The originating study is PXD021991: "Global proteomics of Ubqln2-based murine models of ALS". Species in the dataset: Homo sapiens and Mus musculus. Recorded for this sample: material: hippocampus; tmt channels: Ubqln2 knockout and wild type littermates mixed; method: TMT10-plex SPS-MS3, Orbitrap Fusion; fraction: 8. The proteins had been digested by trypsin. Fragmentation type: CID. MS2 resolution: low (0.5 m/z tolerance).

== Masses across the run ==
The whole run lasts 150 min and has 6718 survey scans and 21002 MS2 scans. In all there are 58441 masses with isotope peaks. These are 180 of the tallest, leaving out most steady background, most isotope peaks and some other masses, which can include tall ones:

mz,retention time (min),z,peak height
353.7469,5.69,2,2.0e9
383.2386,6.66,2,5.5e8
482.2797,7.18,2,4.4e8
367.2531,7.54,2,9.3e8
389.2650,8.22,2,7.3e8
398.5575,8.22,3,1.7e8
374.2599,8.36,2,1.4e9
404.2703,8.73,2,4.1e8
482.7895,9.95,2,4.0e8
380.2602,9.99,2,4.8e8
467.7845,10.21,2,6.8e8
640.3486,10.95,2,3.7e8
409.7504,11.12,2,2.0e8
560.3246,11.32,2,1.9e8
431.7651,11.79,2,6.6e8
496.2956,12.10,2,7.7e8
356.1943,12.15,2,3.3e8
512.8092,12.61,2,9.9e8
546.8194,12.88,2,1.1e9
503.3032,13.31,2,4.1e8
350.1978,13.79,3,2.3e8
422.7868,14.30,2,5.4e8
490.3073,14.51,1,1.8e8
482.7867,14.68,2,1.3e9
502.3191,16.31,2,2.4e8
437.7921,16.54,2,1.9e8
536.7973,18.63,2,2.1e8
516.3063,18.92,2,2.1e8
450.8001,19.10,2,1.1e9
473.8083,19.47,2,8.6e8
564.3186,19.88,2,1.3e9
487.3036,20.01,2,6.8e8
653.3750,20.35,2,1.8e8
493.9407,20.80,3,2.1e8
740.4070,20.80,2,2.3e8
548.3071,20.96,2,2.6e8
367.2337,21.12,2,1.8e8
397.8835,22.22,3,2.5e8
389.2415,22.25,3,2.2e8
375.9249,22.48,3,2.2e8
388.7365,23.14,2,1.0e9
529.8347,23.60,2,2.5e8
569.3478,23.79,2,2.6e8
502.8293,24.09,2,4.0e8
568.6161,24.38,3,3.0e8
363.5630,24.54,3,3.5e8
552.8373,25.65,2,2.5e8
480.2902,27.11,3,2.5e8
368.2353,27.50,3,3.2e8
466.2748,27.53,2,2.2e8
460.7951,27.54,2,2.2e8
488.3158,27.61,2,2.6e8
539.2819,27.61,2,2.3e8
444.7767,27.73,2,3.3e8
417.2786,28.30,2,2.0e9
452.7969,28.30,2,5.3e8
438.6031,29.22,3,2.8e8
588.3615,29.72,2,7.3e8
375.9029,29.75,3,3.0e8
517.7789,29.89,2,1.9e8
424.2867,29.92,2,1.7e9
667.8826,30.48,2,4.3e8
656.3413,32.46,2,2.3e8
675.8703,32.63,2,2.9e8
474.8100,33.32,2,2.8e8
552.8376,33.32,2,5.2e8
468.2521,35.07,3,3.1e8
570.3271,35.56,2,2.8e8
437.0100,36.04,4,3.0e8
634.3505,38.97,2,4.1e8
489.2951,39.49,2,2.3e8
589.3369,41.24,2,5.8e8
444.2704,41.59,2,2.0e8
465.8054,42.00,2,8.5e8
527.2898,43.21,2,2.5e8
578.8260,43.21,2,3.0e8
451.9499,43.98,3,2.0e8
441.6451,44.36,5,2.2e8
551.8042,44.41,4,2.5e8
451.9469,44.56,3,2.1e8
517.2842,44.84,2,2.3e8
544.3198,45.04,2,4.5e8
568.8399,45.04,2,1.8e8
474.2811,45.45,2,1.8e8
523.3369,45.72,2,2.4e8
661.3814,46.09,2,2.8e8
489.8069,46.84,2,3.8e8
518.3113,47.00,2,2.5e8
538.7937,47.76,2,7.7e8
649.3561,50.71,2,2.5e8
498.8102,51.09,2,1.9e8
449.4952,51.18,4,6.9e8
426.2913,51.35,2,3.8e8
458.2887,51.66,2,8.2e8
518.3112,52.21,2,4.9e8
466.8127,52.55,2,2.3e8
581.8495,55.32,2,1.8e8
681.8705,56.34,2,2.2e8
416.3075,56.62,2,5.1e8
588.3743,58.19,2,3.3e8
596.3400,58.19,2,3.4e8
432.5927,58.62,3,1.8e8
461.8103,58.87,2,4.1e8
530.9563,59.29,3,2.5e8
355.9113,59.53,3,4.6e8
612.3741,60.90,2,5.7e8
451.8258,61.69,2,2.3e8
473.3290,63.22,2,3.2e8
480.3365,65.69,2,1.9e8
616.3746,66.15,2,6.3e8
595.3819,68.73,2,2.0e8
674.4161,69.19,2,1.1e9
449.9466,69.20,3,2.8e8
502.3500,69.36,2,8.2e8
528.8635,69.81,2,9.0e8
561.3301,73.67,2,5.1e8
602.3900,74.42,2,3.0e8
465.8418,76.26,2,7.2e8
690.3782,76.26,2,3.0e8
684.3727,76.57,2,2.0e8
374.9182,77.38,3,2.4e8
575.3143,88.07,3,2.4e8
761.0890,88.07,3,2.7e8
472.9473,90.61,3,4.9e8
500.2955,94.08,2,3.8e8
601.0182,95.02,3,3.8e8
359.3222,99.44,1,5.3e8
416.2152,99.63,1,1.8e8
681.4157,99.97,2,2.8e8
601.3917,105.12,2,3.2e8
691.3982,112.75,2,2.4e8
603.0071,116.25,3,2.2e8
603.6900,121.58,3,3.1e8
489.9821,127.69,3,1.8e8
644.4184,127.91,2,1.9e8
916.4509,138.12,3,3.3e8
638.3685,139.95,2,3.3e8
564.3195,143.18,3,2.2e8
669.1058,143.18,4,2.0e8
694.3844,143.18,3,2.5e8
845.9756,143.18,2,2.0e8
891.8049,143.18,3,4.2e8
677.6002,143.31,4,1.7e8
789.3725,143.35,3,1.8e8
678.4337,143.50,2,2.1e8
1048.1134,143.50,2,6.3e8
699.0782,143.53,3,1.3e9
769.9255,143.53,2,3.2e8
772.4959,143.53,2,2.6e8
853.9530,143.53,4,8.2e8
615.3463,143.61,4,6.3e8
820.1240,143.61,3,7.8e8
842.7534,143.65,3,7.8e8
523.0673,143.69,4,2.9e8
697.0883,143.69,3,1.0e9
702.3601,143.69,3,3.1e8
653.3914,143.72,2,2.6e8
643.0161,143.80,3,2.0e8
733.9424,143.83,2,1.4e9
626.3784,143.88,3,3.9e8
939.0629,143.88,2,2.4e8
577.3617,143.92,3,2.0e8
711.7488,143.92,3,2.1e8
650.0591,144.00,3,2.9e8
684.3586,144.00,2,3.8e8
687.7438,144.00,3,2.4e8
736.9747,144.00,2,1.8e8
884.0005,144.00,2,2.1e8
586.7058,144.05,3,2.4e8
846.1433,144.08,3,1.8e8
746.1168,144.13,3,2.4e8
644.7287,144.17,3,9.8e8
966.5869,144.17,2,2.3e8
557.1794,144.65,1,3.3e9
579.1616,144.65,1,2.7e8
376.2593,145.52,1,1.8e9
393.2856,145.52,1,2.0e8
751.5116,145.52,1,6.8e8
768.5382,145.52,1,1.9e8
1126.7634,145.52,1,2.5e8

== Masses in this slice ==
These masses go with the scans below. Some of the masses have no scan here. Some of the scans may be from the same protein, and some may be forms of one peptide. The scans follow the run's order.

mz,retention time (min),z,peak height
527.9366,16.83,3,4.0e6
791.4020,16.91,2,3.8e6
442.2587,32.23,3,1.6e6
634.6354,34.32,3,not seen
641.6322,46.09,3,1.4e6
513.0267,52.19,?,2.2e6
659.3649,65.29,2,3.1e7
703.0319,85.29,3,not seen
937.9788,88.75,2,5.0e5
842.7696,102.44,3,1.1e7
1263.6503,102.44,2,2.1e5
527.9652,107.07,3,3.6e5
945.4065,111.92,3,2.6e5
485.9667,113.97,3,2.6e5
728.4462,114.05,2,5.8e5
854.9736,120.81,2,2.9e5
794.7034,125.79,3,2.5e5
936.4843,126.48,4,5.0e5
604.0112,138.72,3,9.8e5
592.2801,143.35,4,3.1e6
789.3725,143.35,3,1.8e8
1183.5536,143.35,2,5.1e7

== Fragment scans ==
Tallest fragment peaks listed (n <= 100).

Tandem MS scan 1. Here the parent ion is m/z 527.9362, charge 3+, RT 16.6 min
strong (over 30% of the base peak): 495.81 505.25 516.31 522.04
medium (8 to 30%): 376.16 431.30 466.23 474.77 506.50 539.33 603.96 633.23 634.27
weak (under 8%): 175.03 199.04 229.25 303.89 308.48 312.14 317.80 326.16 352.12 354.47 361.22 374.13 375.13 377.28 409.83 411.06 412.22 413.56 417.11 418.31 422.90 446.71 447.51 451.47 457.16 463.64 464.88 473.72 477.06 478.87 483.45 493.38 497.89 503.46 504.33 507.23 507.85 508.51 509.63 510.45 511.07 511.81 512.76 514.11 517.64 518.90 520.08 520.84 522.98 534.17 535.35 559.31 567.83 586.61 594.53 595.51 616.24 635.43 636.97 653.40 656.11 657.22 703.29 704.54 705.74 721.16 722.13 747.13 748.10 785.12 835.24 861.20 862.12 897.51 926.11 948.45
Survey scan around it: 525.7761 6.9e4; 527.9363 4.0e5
Fragment assignments: prec-H2O+++ at 522.04; y2 at 505.25; b7++ at 474.77; b9++ at 603.96; y1 at 376.16; b8++ at 539.33; y3 at 634.27; b6++ at 431.30; b4 at 633.23; y4++ at 361.22; b6 at 861.20; y4 at 721.16; y5++ at 418.31; y3 isotope at 635.43; b7 at 948.45; b5 at 747.13; y1 isotope at 377.28; b6 isotope at 862.12; y4 isotope at 722.13
Rank 1: (+229.16)-GSC(+57.02)VNNSEEK(+229.16)
ID confidence: 0.99

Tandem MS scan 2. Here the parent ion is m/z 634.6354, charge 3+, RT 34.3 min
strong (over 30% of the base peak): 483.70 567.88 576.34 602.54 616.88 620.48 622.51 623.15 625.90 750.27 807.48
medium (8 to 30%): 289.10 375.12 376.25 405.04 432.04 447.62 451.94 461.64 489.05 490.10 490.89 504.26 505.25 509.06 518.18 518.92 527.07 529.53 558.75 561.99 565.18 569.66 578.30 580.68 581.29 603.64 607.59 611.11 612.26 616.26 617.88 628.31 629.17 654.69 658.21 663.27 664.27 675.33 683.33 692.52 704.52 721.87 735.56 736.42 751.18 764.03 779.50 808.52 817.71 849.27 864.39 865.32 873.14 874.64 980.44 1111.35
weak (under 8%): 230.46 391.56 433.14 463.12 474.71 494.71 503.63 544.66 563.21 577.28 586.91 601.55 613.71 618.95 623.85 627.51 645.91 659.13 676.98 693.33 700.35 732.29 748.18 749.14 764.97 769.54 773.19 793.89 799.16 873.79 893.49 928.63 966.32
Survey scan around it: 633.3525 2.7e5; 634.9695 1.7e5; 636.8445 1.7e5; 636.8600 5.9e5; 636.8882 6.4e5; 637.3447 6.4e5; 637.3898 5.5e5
Fragment assignments: b8-H2O++ at 567.88; y6 at 576.34; y8 at 750.27; b6++ at 483.70; b14++ at 807.48; b9++ at 620.48; y7 at 663.27; y4 at 432.04; y8 isotope at 751.18; y9 at 849.27; b11++ at 692.52; y3 at 375.12; b15++ at 864.39; y7 isotope at 664.27; y6 isotope at 577.28; y4 isotope at 433.14; b6 at 966.32; b4-NH3 at 748.18; y8-H2O at 732.29
Rank 1: (+229.16)-EQMM(+15.99)NSSVSSGSGSLR
ID confidence: 0.65
Lower-ranked matches: (+229.16)-EQM(+15.99)MNSSVSSGSGSLR (confidence 0.30)
Positional isomers that this scan does not fully resolve.

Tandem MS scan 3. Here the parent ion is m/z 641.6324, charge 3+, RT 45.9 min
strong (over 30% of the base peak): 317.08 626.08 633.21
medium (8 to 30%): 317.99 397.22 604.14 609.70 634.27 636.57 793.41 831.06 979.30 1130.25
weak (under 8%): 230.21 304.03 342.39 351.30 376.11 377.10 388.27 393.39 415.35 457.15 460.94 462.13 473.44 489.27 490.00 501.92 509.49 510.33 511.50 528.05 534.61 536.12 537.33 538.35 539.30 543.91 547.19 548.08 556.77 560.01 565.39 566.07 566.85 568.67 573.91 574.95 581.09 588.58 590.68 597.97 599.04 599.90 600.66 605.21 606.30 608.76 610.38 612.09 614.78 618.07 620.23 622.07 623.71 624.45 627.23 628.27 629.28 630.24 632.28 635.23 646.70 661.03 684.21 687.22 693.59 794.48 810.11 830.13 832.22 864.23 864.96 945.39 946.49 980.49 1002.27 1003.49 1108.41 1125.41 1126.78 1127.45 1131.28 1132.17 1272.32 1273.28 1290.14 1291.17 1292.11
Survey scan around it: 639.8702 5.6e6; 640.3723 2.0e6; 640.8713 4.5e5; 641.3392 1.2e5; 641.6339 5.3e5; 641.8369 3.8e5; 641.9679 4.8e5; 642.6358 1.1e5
Fragment assignments: y3 at 633.21; y3++ at 317.08; y4++ at 397.22; y3 isotope at 634.27; b3 at 604.14; b8 at 1130.25; y4 at 793.41; b9-H2O++ at 636.57; b3 isotope at 605.21; b8 isotope at 1131.28; b6 at 945.39; y1 at 376.11; y7++ at 547.19; b2 at 489.27; b5 at 830.13; y4 isotope at 794.48; y2 at 536.12; b6 isotope at 946.49; y1 isotope at 377.10
Rank 1: (+229.16)-VC(+57.02)DPEDGQC(+57.02)PC(+57.02)K(+229.16)
ID confidence: 0.99

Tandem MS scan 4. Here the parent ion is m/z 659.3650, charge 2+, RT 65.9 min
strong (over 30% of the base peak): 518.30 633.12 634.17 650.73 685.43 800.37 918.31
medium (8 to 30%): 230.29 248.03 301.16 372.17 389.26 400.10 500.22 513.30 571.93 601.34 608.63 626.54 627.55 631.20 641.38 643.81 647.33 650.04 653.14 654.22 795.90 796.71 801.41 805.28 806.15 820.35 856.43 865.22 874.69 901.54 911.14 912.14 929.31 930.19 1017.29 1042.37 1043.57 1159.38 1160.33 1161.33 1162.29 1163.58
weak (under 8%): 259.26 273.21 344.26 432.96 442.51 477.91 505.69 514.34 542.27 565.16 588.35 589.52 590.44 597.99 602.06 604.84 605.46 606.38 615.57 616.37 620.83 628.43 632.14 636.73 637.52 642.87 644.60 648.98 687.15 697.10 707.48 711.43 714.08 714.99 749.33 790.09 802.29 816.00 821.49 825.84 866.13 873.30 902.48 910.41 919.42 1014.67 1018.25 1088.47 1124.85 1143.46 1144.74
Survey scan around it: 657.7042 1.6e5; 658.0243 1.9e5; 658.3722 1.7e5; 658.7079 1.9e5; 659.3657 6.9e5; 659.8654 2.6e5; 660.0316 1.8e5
Fragment assignments: y4 at 518.30; b5 at 685.43; y5 at 633.12; b6 at 800.37; y8 at 918.31; y5 isotope at 634.17; b2 at 400.10; b1 at 301.16; b7 at 929.31; b8 at 1042.37; b6 isotope at 801.41; y7 at 805.28; y3 at 389.26; b3 at 513.30; y9 at 1017.29; y7 isotope at 806.15; b8 isotope at 1043.57; b7 isotope at 930.19; a2 or y3-NH3 at 372.17; y4-H2O or y9-H2O++ at 500.22; y9 isotope at 1018.25; b9 at 1143.46; y8 isotope at 919.42; a1 at 273.21; b3 isotope at 514.34; a4 at 542.27
Rank 1: (+229.16)-AVLGDDEITR
ID confidence: 0.99

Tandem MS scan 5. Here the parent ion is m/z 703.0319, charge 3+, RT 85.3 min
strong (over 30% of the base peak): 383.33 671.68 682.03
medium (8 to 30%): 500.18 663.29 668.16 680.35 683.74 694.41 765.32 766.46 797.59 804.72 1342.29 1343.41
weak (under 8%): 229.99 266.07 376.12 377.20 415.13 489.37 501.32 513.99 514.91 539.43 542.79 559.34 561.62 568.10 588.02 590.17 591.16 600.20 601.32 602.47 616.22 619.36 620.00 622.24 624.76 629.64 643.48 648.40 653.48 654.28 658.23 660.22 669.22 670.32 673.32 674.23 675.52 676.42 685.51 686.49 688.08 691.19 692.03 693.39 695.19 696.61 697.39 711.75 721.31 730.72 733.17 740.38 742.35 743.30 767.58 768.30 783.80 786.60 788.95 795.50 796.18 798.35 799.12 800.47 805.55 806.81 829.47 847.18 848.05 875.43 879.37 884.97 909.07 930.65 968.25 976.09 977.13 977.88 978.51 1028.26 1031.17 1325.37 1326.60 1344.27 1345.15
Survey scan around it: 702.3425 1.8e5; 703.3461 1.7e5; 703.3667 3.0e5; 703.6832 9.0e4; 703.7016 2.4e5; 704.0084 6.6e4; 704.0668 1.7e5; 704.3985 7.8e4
Fragment assignments: b10++ at 671.68; y7++ at 383.33; y7 at 765.32; y12++ at 797.59; y4 at 500.18; b10-NH3++ or b10-H2O++ at 663.29; y10++ at 683.74; y6 at 668.16; b13++ at 804.72; y14++ at 875.43; b7 at 742.35; y4 isotope at 501.32; y9++ at 619.36; b4 at 415.13; b7 isotope at 743.30; y6 isotope at 669.22
Rank 1: (+42.01)-SNNGVDIQDK(+229.16)PPAPPMR
ID confidence: 0.99

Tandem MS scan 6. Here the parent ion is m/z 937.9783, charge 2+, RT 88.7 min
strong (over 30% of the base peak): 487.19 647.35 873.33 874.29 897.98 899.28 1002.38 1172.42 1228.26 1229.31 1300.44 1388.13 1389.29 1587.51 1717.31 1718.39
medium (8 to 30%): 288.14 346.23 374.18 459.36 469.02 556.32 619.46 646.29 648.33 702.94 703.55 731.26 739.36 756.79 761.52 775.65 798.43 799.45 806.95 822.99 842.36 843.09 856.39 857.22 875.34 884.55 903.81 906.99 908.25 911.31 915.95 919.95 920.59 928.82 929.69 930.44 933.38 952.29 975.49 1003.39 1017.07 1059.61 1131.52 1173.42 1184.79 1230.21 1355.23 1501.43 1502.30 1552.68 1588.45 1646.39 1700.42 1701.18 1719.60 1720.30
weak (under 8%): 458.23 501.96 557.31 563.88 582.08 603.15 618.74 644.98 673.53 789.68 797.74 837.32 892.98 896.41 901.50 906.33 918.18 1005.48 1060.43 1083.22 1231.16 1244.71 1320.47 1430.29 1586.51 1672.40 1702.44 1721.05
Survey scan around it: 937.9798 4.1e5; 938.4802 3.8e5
Fragment assignments: y12 at 1228.26; y9 or b6 at 873.33; b4 at 647.35; y10 or b7 at 1002.38; b14 at 1587.51; y12 isotope at 1229.31; b3 at 487.19; b11 at 1300.44; b9 at 1172.42; y2 at 288.14; prec-H2O++ at 928.82; y11 at 1131.52; b9 isotope at 1173.42; b2 at 374.18; b3-H2O at 469.02; b4 isotope at 648.33; a3 at 459.36; a2 at 346.23; y14 at 1501.43; y6 at 646.29; y10++ at 501.96
Rank 1: (+229.16)-GSIC(+57.02)PEEGIGAGTELR
ID confidence: 0.99

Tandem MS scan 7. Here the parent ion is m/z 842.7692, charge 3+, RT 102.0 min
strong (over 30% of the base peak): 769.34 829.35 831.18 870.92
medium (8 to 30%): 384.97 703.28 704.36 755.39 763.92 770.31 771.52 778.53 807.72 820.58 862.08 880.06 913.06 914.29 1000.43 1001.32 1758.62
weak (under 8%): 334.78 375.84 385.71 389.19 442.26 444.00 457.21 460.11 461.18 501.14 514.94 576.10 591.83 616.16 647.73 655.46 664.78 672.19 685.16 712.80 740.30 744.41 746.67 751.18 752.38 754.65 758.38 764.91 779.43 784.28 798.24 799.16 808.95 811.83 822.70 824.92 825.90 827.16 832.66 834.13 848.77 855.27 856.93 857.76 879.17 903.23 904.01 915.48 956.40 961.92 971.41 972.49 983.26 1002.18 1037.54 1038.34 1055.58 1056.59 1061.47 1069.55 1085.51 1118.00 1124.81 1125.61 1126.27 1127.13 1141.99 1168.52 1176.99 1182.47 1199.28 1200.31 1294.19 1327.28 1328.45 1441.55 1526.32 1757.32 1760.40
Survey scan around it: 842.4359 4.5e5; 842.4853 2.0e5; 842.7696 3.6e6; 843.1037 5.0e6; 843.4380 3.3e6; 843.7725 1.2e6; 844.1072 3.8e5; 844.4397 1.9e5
Fragment assignments: b15-H2O++ or b15-NH3++ at 870.92; y7 at 769.34; b14++ at 829.35; y7 isotope at 770.31; b8 at 1000.43; y15++ at 807.72; y14++ at 763.92; b5 at 703.28; b8 isotope at 1001.32; b13++ at 778.53; y7++ at 384.97; b4 at 616.16; y4 at 460.11; b2 at 444.00; y10 at 1085.51; a8 at 972.49; y12 at 1328.45; y3 at 389.19; y6 at 672.19; b20++ at 1126.27; y9 at 971.41; y4-H2O at 442.26; y4 isotope at 461.18
Rank 1: (+229.16)-DVATSPISPTENNTTPPDALTR
ID confidence: 0.99

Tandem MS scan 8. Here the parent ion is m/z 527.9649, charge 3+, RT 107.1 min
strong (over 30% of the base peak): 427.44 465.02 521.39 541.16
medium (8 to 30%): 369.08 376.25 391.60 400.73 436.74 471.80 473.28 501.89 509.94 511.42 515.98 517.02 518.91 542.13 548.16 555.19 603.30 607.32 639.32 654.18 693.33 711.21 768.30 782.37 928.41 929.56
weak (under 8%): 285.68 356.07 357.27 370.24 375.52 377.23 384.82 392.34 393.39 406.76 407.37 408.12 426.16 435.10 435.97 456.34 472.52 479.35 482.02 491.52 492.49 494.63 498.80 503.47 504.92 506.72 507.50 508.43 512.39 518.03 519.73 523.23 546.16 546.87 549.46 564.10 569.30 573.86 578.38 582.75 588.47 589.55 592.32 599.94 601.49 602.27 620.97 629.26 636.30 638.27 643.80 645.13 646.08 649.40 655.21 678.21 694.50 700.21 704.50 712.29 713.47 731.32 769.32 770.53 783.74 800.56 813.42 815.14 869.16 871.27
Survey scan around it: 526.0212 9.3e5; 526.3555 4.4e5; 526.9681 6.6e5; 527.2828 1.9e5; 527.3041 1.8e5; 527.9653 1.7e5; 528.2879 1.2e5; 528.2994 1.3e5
Fragment assignments: b8++ at 521.39; b7++ at 465.02; b6-H2O++ at 427.44; y5 at 541.16; b10++ at 607.32; y7 at 711.21; y3 at 369.08; b5++ at 400.73; b7 at 928.41; y8++ at 391.60; b7 isotope at 929.56; y6 at 654.18; y5 isotope at 542.13; y8 or b5-H2O at 782.37; y7 isotope at 712.29; y4 at 426.16; y3 isotope at 370.24; y6 isotope at 655.21
Rank 1: (+229.16)-LEQLSAGLDGPPR
ID confidence: 0.99

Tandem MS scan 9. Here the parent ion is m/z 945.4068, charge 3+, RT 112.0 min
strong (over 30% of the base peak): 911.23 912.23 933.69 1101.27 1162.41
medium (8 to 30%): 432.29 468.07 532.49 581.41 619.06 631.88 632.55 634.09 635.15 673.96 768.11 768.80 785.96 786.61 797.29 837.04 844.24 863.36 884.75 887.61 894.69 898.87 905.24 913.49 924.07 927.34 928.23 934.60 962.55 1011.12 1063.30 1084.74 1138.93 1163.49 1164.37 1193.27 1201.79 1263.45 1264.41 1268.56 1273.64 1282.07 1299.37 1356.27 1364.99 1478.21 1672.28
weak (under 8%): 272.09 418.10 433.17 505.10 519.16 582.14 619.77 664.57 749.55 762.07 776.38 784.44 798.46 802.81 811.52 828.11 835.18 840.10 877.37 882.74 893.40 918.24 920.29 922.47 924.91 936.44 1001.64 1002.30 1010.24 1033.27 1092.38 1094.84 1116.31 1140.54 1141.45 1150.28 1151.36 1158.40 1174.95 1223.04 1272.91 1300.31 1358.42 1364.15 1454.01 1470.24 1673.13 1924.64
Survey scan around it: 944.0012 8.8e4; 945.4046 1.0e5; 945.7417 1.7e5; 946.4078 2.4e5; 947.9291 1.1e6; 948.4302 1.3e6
Fragment assignments: b17++ at 1101.27; b8 at 1162.41; y7 at 911.23; y7 isotope at 912.23; b20++ at 1282.07; y5 at 634.09; y11 at 1356.27; b3 at 619.06; y6 at 797.29; b7 at 1063.30; b8 isotope at 1163.49; y3 or b5++ at 432.29; b12++ at 768.80; b9 at 1263.45; b19++ at 1201.79; y14++ at 837.04; b15++ at 962.55; b5 at 863.36; y10 at 1299.37; y13++ at 786.61; b18++ at 1158.40; y8 at 1010.24; y4 at 519.16; b2 at 505.10; b20-H2O++ at 1272.91; y10 isotope at 1300.31; y6 isotope at 798.46; y15-H2O++ at 877.37; y2 at 272.09; y21++ at 1223.04
Rank 1: (+229.16)-C(+57.02)DNPFAEVTTNGC(+57.02)EVNYDSC(+57.02)PR
ID confidence: 0.99

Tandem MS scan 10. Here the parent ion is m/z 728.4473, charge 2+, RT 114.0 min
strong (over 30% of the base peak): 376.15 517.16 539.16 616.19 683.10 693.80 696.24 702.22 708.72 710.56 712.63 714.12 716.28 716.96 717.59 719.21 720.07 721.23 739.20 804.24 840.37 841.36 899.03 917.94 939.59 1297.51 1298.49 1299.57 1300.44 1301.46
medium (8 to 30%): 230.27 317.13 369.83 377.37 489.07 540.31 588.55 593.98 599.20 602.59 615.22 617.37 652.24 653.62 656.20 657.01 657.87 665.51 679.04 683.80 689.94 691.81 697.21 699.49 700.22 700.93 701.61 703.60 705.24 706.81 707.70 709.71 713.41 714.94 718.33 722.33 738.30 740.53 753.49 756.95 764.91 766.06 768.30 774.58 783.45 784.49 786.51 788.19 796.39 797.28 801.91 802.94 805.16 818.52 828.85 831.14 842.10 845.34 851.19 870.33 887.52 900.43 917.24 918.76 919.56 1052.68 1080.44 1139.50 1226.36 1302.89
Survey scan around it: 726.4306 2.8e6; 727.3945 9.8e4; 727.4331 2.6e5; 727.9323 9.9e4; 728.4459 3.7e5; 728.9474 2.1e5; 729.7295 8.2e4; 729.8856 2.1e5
Fragment assignments: prec-H2O++ at 719.21; b4 at 616.19; y5 at 840.37; y2 at 539.16; y6 at 939.59; b3 at 517.16; y4 at 739.20; y1 or a2 at 376.15; b6 at 804.24; y5 isotope at 841.36; b8 at 1080.44; y2 isotope at 540.31; y8 at 1139.50; y3 at 652.24; b7 at 917.24; b6 isotope at 805.16; b4 isotope at 617.37; y7 at 1052.68; a3 at 489.07; b1 at 317.13
Rank 1: (+229.16)-SSLVTSLYK(+229.16)
ID confidence: 0.99

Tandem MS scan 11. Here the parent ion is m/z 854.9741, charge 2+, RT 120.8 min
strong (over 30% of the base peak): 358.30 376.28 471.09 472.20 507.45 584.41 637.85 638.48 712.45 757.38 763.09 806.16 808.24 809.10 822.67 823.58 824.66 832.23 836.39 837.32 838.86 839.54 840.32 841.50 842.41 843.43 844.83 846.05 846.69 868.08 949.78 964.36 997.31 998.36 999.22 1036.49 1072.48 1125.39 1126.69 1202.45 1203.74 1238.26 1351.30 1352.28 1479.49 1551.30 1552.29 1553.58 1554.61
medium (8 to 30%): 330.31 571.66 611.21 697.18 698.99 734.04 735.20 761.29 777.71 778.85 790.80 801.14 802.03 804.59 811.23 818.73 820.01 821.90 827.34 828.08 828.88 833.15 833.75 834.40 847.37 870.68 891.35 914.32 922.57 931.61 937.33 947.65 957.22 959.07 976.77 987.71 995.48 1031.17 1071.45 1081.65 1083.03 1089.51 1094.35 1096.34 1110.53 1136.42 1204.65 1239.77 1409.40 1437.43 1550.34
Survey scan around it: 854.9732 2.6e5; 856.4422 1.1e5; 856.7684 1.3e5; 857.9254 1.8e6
Fragment assignments: y7 at 1125.39; b1 at 358.30; prec-H2O++ at 846.05; b3 at 584.41; b4 at 712.45; b5 at 841.50; y1 at 376.28; b8 at 1202.45; y2 at 507.45; y6 at 997.31; y3 at 638.48; a1 at 330.31; b7 at 1071.45
Rank 1: (+229.16)-QLLQETEMMK(+229.16)
ID confidence: 0.99

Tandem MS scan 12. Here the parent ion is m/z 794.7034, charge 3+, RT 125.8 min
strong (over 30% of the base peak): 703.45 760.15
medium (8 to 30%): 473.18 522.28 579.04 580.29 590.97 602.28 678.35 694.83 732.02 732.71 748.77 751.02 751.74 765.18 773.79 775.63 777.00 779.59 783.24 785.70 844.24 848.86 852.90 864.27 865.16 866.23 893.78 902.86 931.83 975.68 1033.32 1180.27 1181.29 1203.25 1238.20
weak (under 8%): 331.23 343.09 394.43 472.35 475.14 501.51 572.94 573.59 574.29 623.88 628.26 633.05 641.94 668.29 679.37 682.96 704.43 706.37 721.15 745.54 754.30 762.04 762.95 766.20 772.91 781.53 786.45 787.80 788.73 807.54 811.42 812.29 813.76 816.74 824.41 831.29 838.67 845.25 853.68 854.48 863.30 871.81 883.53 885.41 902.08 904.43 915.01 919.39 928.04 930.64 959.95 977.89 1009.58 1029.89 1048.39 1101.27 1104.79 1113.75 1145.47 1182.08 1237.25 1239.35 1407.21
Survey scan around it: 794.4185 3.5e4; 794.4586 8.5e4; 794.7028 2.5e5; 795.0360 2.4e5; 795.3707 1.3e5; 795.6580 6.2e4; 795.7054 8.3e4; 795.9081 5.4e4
Fragment assignments: b12++ at 760.15; b11++ at 703.45; y5 at 579.04; y8 at 864.27; b15++ at 902.86; y4 at 522.28; y12++ at 602.28; y6 at 678.35; b8 at 1180.27; b7 at 1033.32; b8 isotope at 1181.29; y14++ at 732.71; b12-H2O++ at 751.02; b14++ at 852.90; y11 at 1145.47; b6 at 919.39; y6 isotope at 679.37; y10 at 1048.39
Rank 1: (+229.16)-ELGDDC(+57.02)NFGPALGEVGEAM(+15.99)R
ID confidence: 0.99

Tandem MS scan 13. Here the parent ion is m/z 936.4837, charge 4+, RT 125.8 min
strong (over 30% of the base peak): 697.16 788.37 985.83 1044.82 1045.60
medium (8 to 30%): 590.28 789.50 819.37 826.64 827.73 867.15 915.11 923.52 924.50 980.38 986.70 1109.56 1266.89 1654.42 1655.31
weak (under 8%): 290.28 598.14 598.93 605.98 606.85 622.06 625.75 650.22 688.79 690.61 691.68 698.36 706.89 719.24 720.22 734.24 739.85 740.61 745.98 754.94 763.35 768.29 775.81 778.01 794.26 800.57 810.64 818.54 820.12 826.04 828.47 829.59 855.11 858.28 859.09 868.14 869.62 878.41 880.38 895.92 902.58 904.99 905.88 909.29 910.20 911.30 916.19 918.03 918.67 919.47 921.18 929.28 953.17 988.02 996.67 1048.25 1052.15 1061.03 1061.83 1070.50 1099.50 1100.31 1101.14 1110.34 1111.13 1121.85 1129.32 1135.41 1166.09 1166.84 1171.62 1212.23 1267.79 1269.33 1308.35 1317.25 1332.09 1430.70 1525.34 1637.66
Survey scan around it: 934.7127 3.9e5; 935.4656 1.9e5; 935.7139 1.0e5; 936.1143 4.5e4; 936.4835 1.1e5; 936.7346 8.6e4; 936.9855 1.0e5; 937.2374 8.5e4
Fragment assignments: y19++ at 1044.82; y19+++ at 697.16; b6 at 788.37; y28+++ at 985.83; y20++ at 1109.56; b15++ at 827.73; y17-H2O++ at 923.52; b6 isotope at 789.50; b4 at 590.28; y15++ at 826.64; y24++ at 1266.89; y21++ at 1166.09; y25++ at 1317.25; y18++ at 996.67
Rank 1: (+229.16)-TASTPTPPQTGGSLEPQPN(+0.98)GESPQVAVIIRPDDR
ID confidence: 0.40
Lower-ranked matches: (+229.16)-TASTPTPPQTGGSLEPQPNGESPQ(+0.98)VAVIIRPDDR (confidence 0.15); anything else (confidence 0.45)
Positional isomers that this scan does not fully resolve.

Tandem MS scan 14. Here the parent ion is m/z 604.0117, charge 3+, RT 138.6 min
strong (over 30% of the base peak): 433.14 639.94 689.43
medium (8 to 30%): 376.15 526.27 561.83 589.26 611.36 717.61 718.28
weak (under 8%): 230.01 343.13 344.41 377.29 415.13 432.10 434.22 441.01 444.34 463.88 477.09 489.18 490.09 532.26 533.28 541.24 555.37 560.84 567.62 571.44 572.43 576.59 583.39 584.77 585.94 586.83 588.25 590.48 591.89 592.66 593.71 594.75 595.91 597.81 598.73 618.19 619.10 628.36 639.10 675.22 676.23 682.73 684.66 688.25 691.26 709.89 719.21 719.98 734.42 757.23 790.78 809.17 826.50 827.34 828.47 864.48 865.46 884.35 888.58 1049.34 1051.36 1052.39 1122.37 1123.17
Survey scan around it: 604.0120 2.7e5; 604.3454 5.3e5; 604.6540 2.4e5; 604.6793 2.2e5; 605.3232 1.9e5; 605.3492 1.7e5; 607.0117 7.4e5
Fragment assignments: b11++ at 689.43; b10++ at 639.94; y2 at 433.14; b12++ at 718.28; y4 at 589.26; b9++ at 611.36; y1 at 376.15; b8++ at 561.83; b7++ at 526.27; y3 at 532.26; y2 isotope at 434.22; y5 at 688.25; b7 at 1051.36; y1 isotope at 377.29; b7 isotope at 1052.39; y3 isotope at 533.28
Rank 1: (+229.16)-EEGIVMYAVGVGK(+229.16)
ID confidence: 0.99

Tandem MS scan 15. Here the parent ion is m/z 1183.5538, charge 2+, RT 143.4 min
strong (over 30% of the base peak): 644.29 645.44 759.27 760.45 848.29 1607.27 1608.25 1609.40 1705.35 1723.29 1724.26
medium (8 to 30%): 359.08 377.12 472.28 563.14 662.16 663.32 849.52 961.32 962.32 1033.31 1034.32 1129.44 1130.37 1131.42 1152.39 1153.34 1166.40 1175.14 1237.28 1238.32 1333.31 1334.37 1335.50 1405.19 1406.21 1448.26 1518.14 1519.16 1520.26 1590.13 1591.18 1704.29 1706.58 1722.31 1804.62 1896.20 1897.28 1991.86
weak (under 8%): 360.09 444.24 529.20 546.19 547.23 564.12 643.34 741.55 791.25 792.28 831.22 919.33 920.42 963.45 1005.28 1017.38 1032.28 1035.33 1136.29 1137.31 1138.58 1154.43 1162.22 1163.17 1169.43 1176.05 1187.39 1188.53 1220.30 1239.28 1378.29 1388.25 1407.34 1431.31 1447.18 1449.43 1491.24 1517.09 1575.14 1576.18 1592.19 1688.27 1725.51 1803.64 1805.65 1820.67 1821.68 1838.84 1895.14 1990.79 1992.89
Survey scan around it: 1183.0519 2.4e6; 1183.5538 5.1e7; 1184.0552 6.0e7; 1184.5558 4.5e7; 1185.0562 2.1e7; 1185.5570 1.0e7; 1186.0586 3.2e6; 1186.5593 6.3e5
Relative to scan 12, this peptide measures about 16.00 Da lighter. The peaks in common include scan 12's b7. Moved by the same mass: scan 12's y5 to 563.14, y6 to 662.16, y8 to 848.29, y10 to 1032.28, y11 to 1129.44.
Fragment assignments: b5 at 759.27; b4 at 644.29; b5 isotope at 760.45; y15 at 1607.27; b4 isotope at 645.44; y8 at 848.29; y11 at 1129.44; y6 at 662.16; b7 at 1033.31; b10 at 1334.37; b9 at 1237.28; b7 isotope at 1034.32; b2 at 472.28; y13 at 1333.31; a8 at 1152.39; y9 at 961.32; b1 at 359.08; y5 at 563.14; b10 isotope at 1335.50; y6 isotope at 663.32; y3 at 377.12; b3 at 529.20; a7 at 1005.28; b8-NH3 at 1163.17; b15 at 1803.64; b8-H2O at 1162.22; y5-NH3 at 546.19; y17-NH3 at 1820.67; y5 isotope at 564.12; y12-NH3 at 1169.43; y8-NH3 at 831.22; y7 at 791.25; y10 at 1032.28; y19-NH3 at 1990.79; b9-NH3 at 1220.30; a2 at 444.24; y17-NH3 isotope at 1821.68
Rank 1: (+229.16)-ELGDDC(+57.02)NFGPALGEVGEAMR
ID confidence: 0.99

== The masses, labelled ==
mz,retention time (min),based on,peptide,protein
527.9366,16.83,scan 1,(+229.16)-GSC(+57.02)VNNSEEK(+229.16),Epha4
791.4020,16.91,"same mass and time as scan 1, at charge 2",(+229.16)-GSC(+57.02)VNNSEEK(+229.16),Epha4
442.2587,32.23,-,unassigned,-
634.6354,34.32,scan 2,(+229.16)-EQMM(+15.99)NSSVSSGSGSLR (site uncertain),Dlg1
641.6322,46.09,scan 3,(+229.16)-VC(+57.02)DPEDGQC(+57.02)PC(+57.02)K(+229.16),Celsr2
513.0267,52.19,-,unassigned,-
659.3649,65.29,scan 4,(+229.16)-AVLGDDEITR,Dlg1
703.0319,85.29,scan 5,(+42.01)-SNNGVDIQDK(+229.16)PPAPPMR,Pak1
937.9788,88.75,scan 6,(+229.16)-GSIC(+57.02)PEEGIGAGTELR,Matn4
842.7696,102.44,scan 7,(+229.16)-DVATSPISPTENNTTPPDALTR,Pak1
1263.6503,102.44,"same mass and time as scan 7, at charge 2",(+229.16)-DVATSPISPTENNTTPPDALTR,Pak1
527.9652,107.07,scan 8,(+229.16)-LEQLSAGLDGPPR,Cap2
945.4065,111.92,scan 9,(+229.16)-C(+57.02)DNPFAEVTTNGC(+57.02)EVNYDSC(+57.02)PR,Celsr2
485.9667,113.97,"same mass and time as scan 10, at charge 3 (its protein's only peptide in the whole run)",(+229.16)-SSLVTSLYK(+229.16),Hycc1 (rests on one peptide)
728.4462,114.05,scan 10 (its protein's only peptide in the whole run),(+229.16)-SSLVTSLYK(+229.16),Hycc1 (rests on one peptide)
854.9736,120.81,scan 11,(+229.16)-QLLQETEMMK(+229.16),Mia2
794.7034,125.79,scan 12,(+229.16)-ELGDDC(+57.02)NFGPALGEVGEAM(+15.99)R,Sh3gl2
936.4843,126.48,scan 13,(+229.16)-TASTPTPPQTGGSLEPQPN(+0.98)GESPQVAVIIRPDDR (only a guess),"Eif4g1, if the peptide is right"
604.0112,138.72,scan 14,(+229.16)-EEGIVMYAVGVGK(+229.16),Matn4
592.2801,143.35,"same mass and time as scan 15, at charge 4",(+229.16)-ELGDDC(+57.02)NFGPALGEVGEAMR,Sh3gl2
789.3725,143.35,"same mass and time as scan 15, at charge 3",(+229.16)-ELGDDC(+57.02)NFGPALGEVGEAMR,Sh3gl2
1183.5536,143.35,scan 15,(+229.16)-ELGDDC(+57.02)NFGPALGEVGEAMR,Sh3gl2

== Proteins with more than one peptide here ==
- Scans 2 and 4: 2 peptides of Disks large homolog 1 (Dlg1, Q811D0). These scans cover residues 453-462 and 562-577 of its 905 residues.
- Scans 3 and 9: 2 peptides of Cadherin EGF LAG seven-pass G-type receptor 2 (Celsr2, Q9R0M0). These scans cover residues 1935-1946 and 1957-1978 of its 2919 residues.
- Scans 5 and 7: 2 peptides of Serine/threonine-protein kinase PAK 1 (Pak1, O88643). These scans cover residues 2-18 and 216-237 of its 545 residues.
- Scans 6 and 14: 2 peptides of Matrilin-4 (Matn4, O89029). These scans cover residues 517-529 and 565-580 of its 624 residues.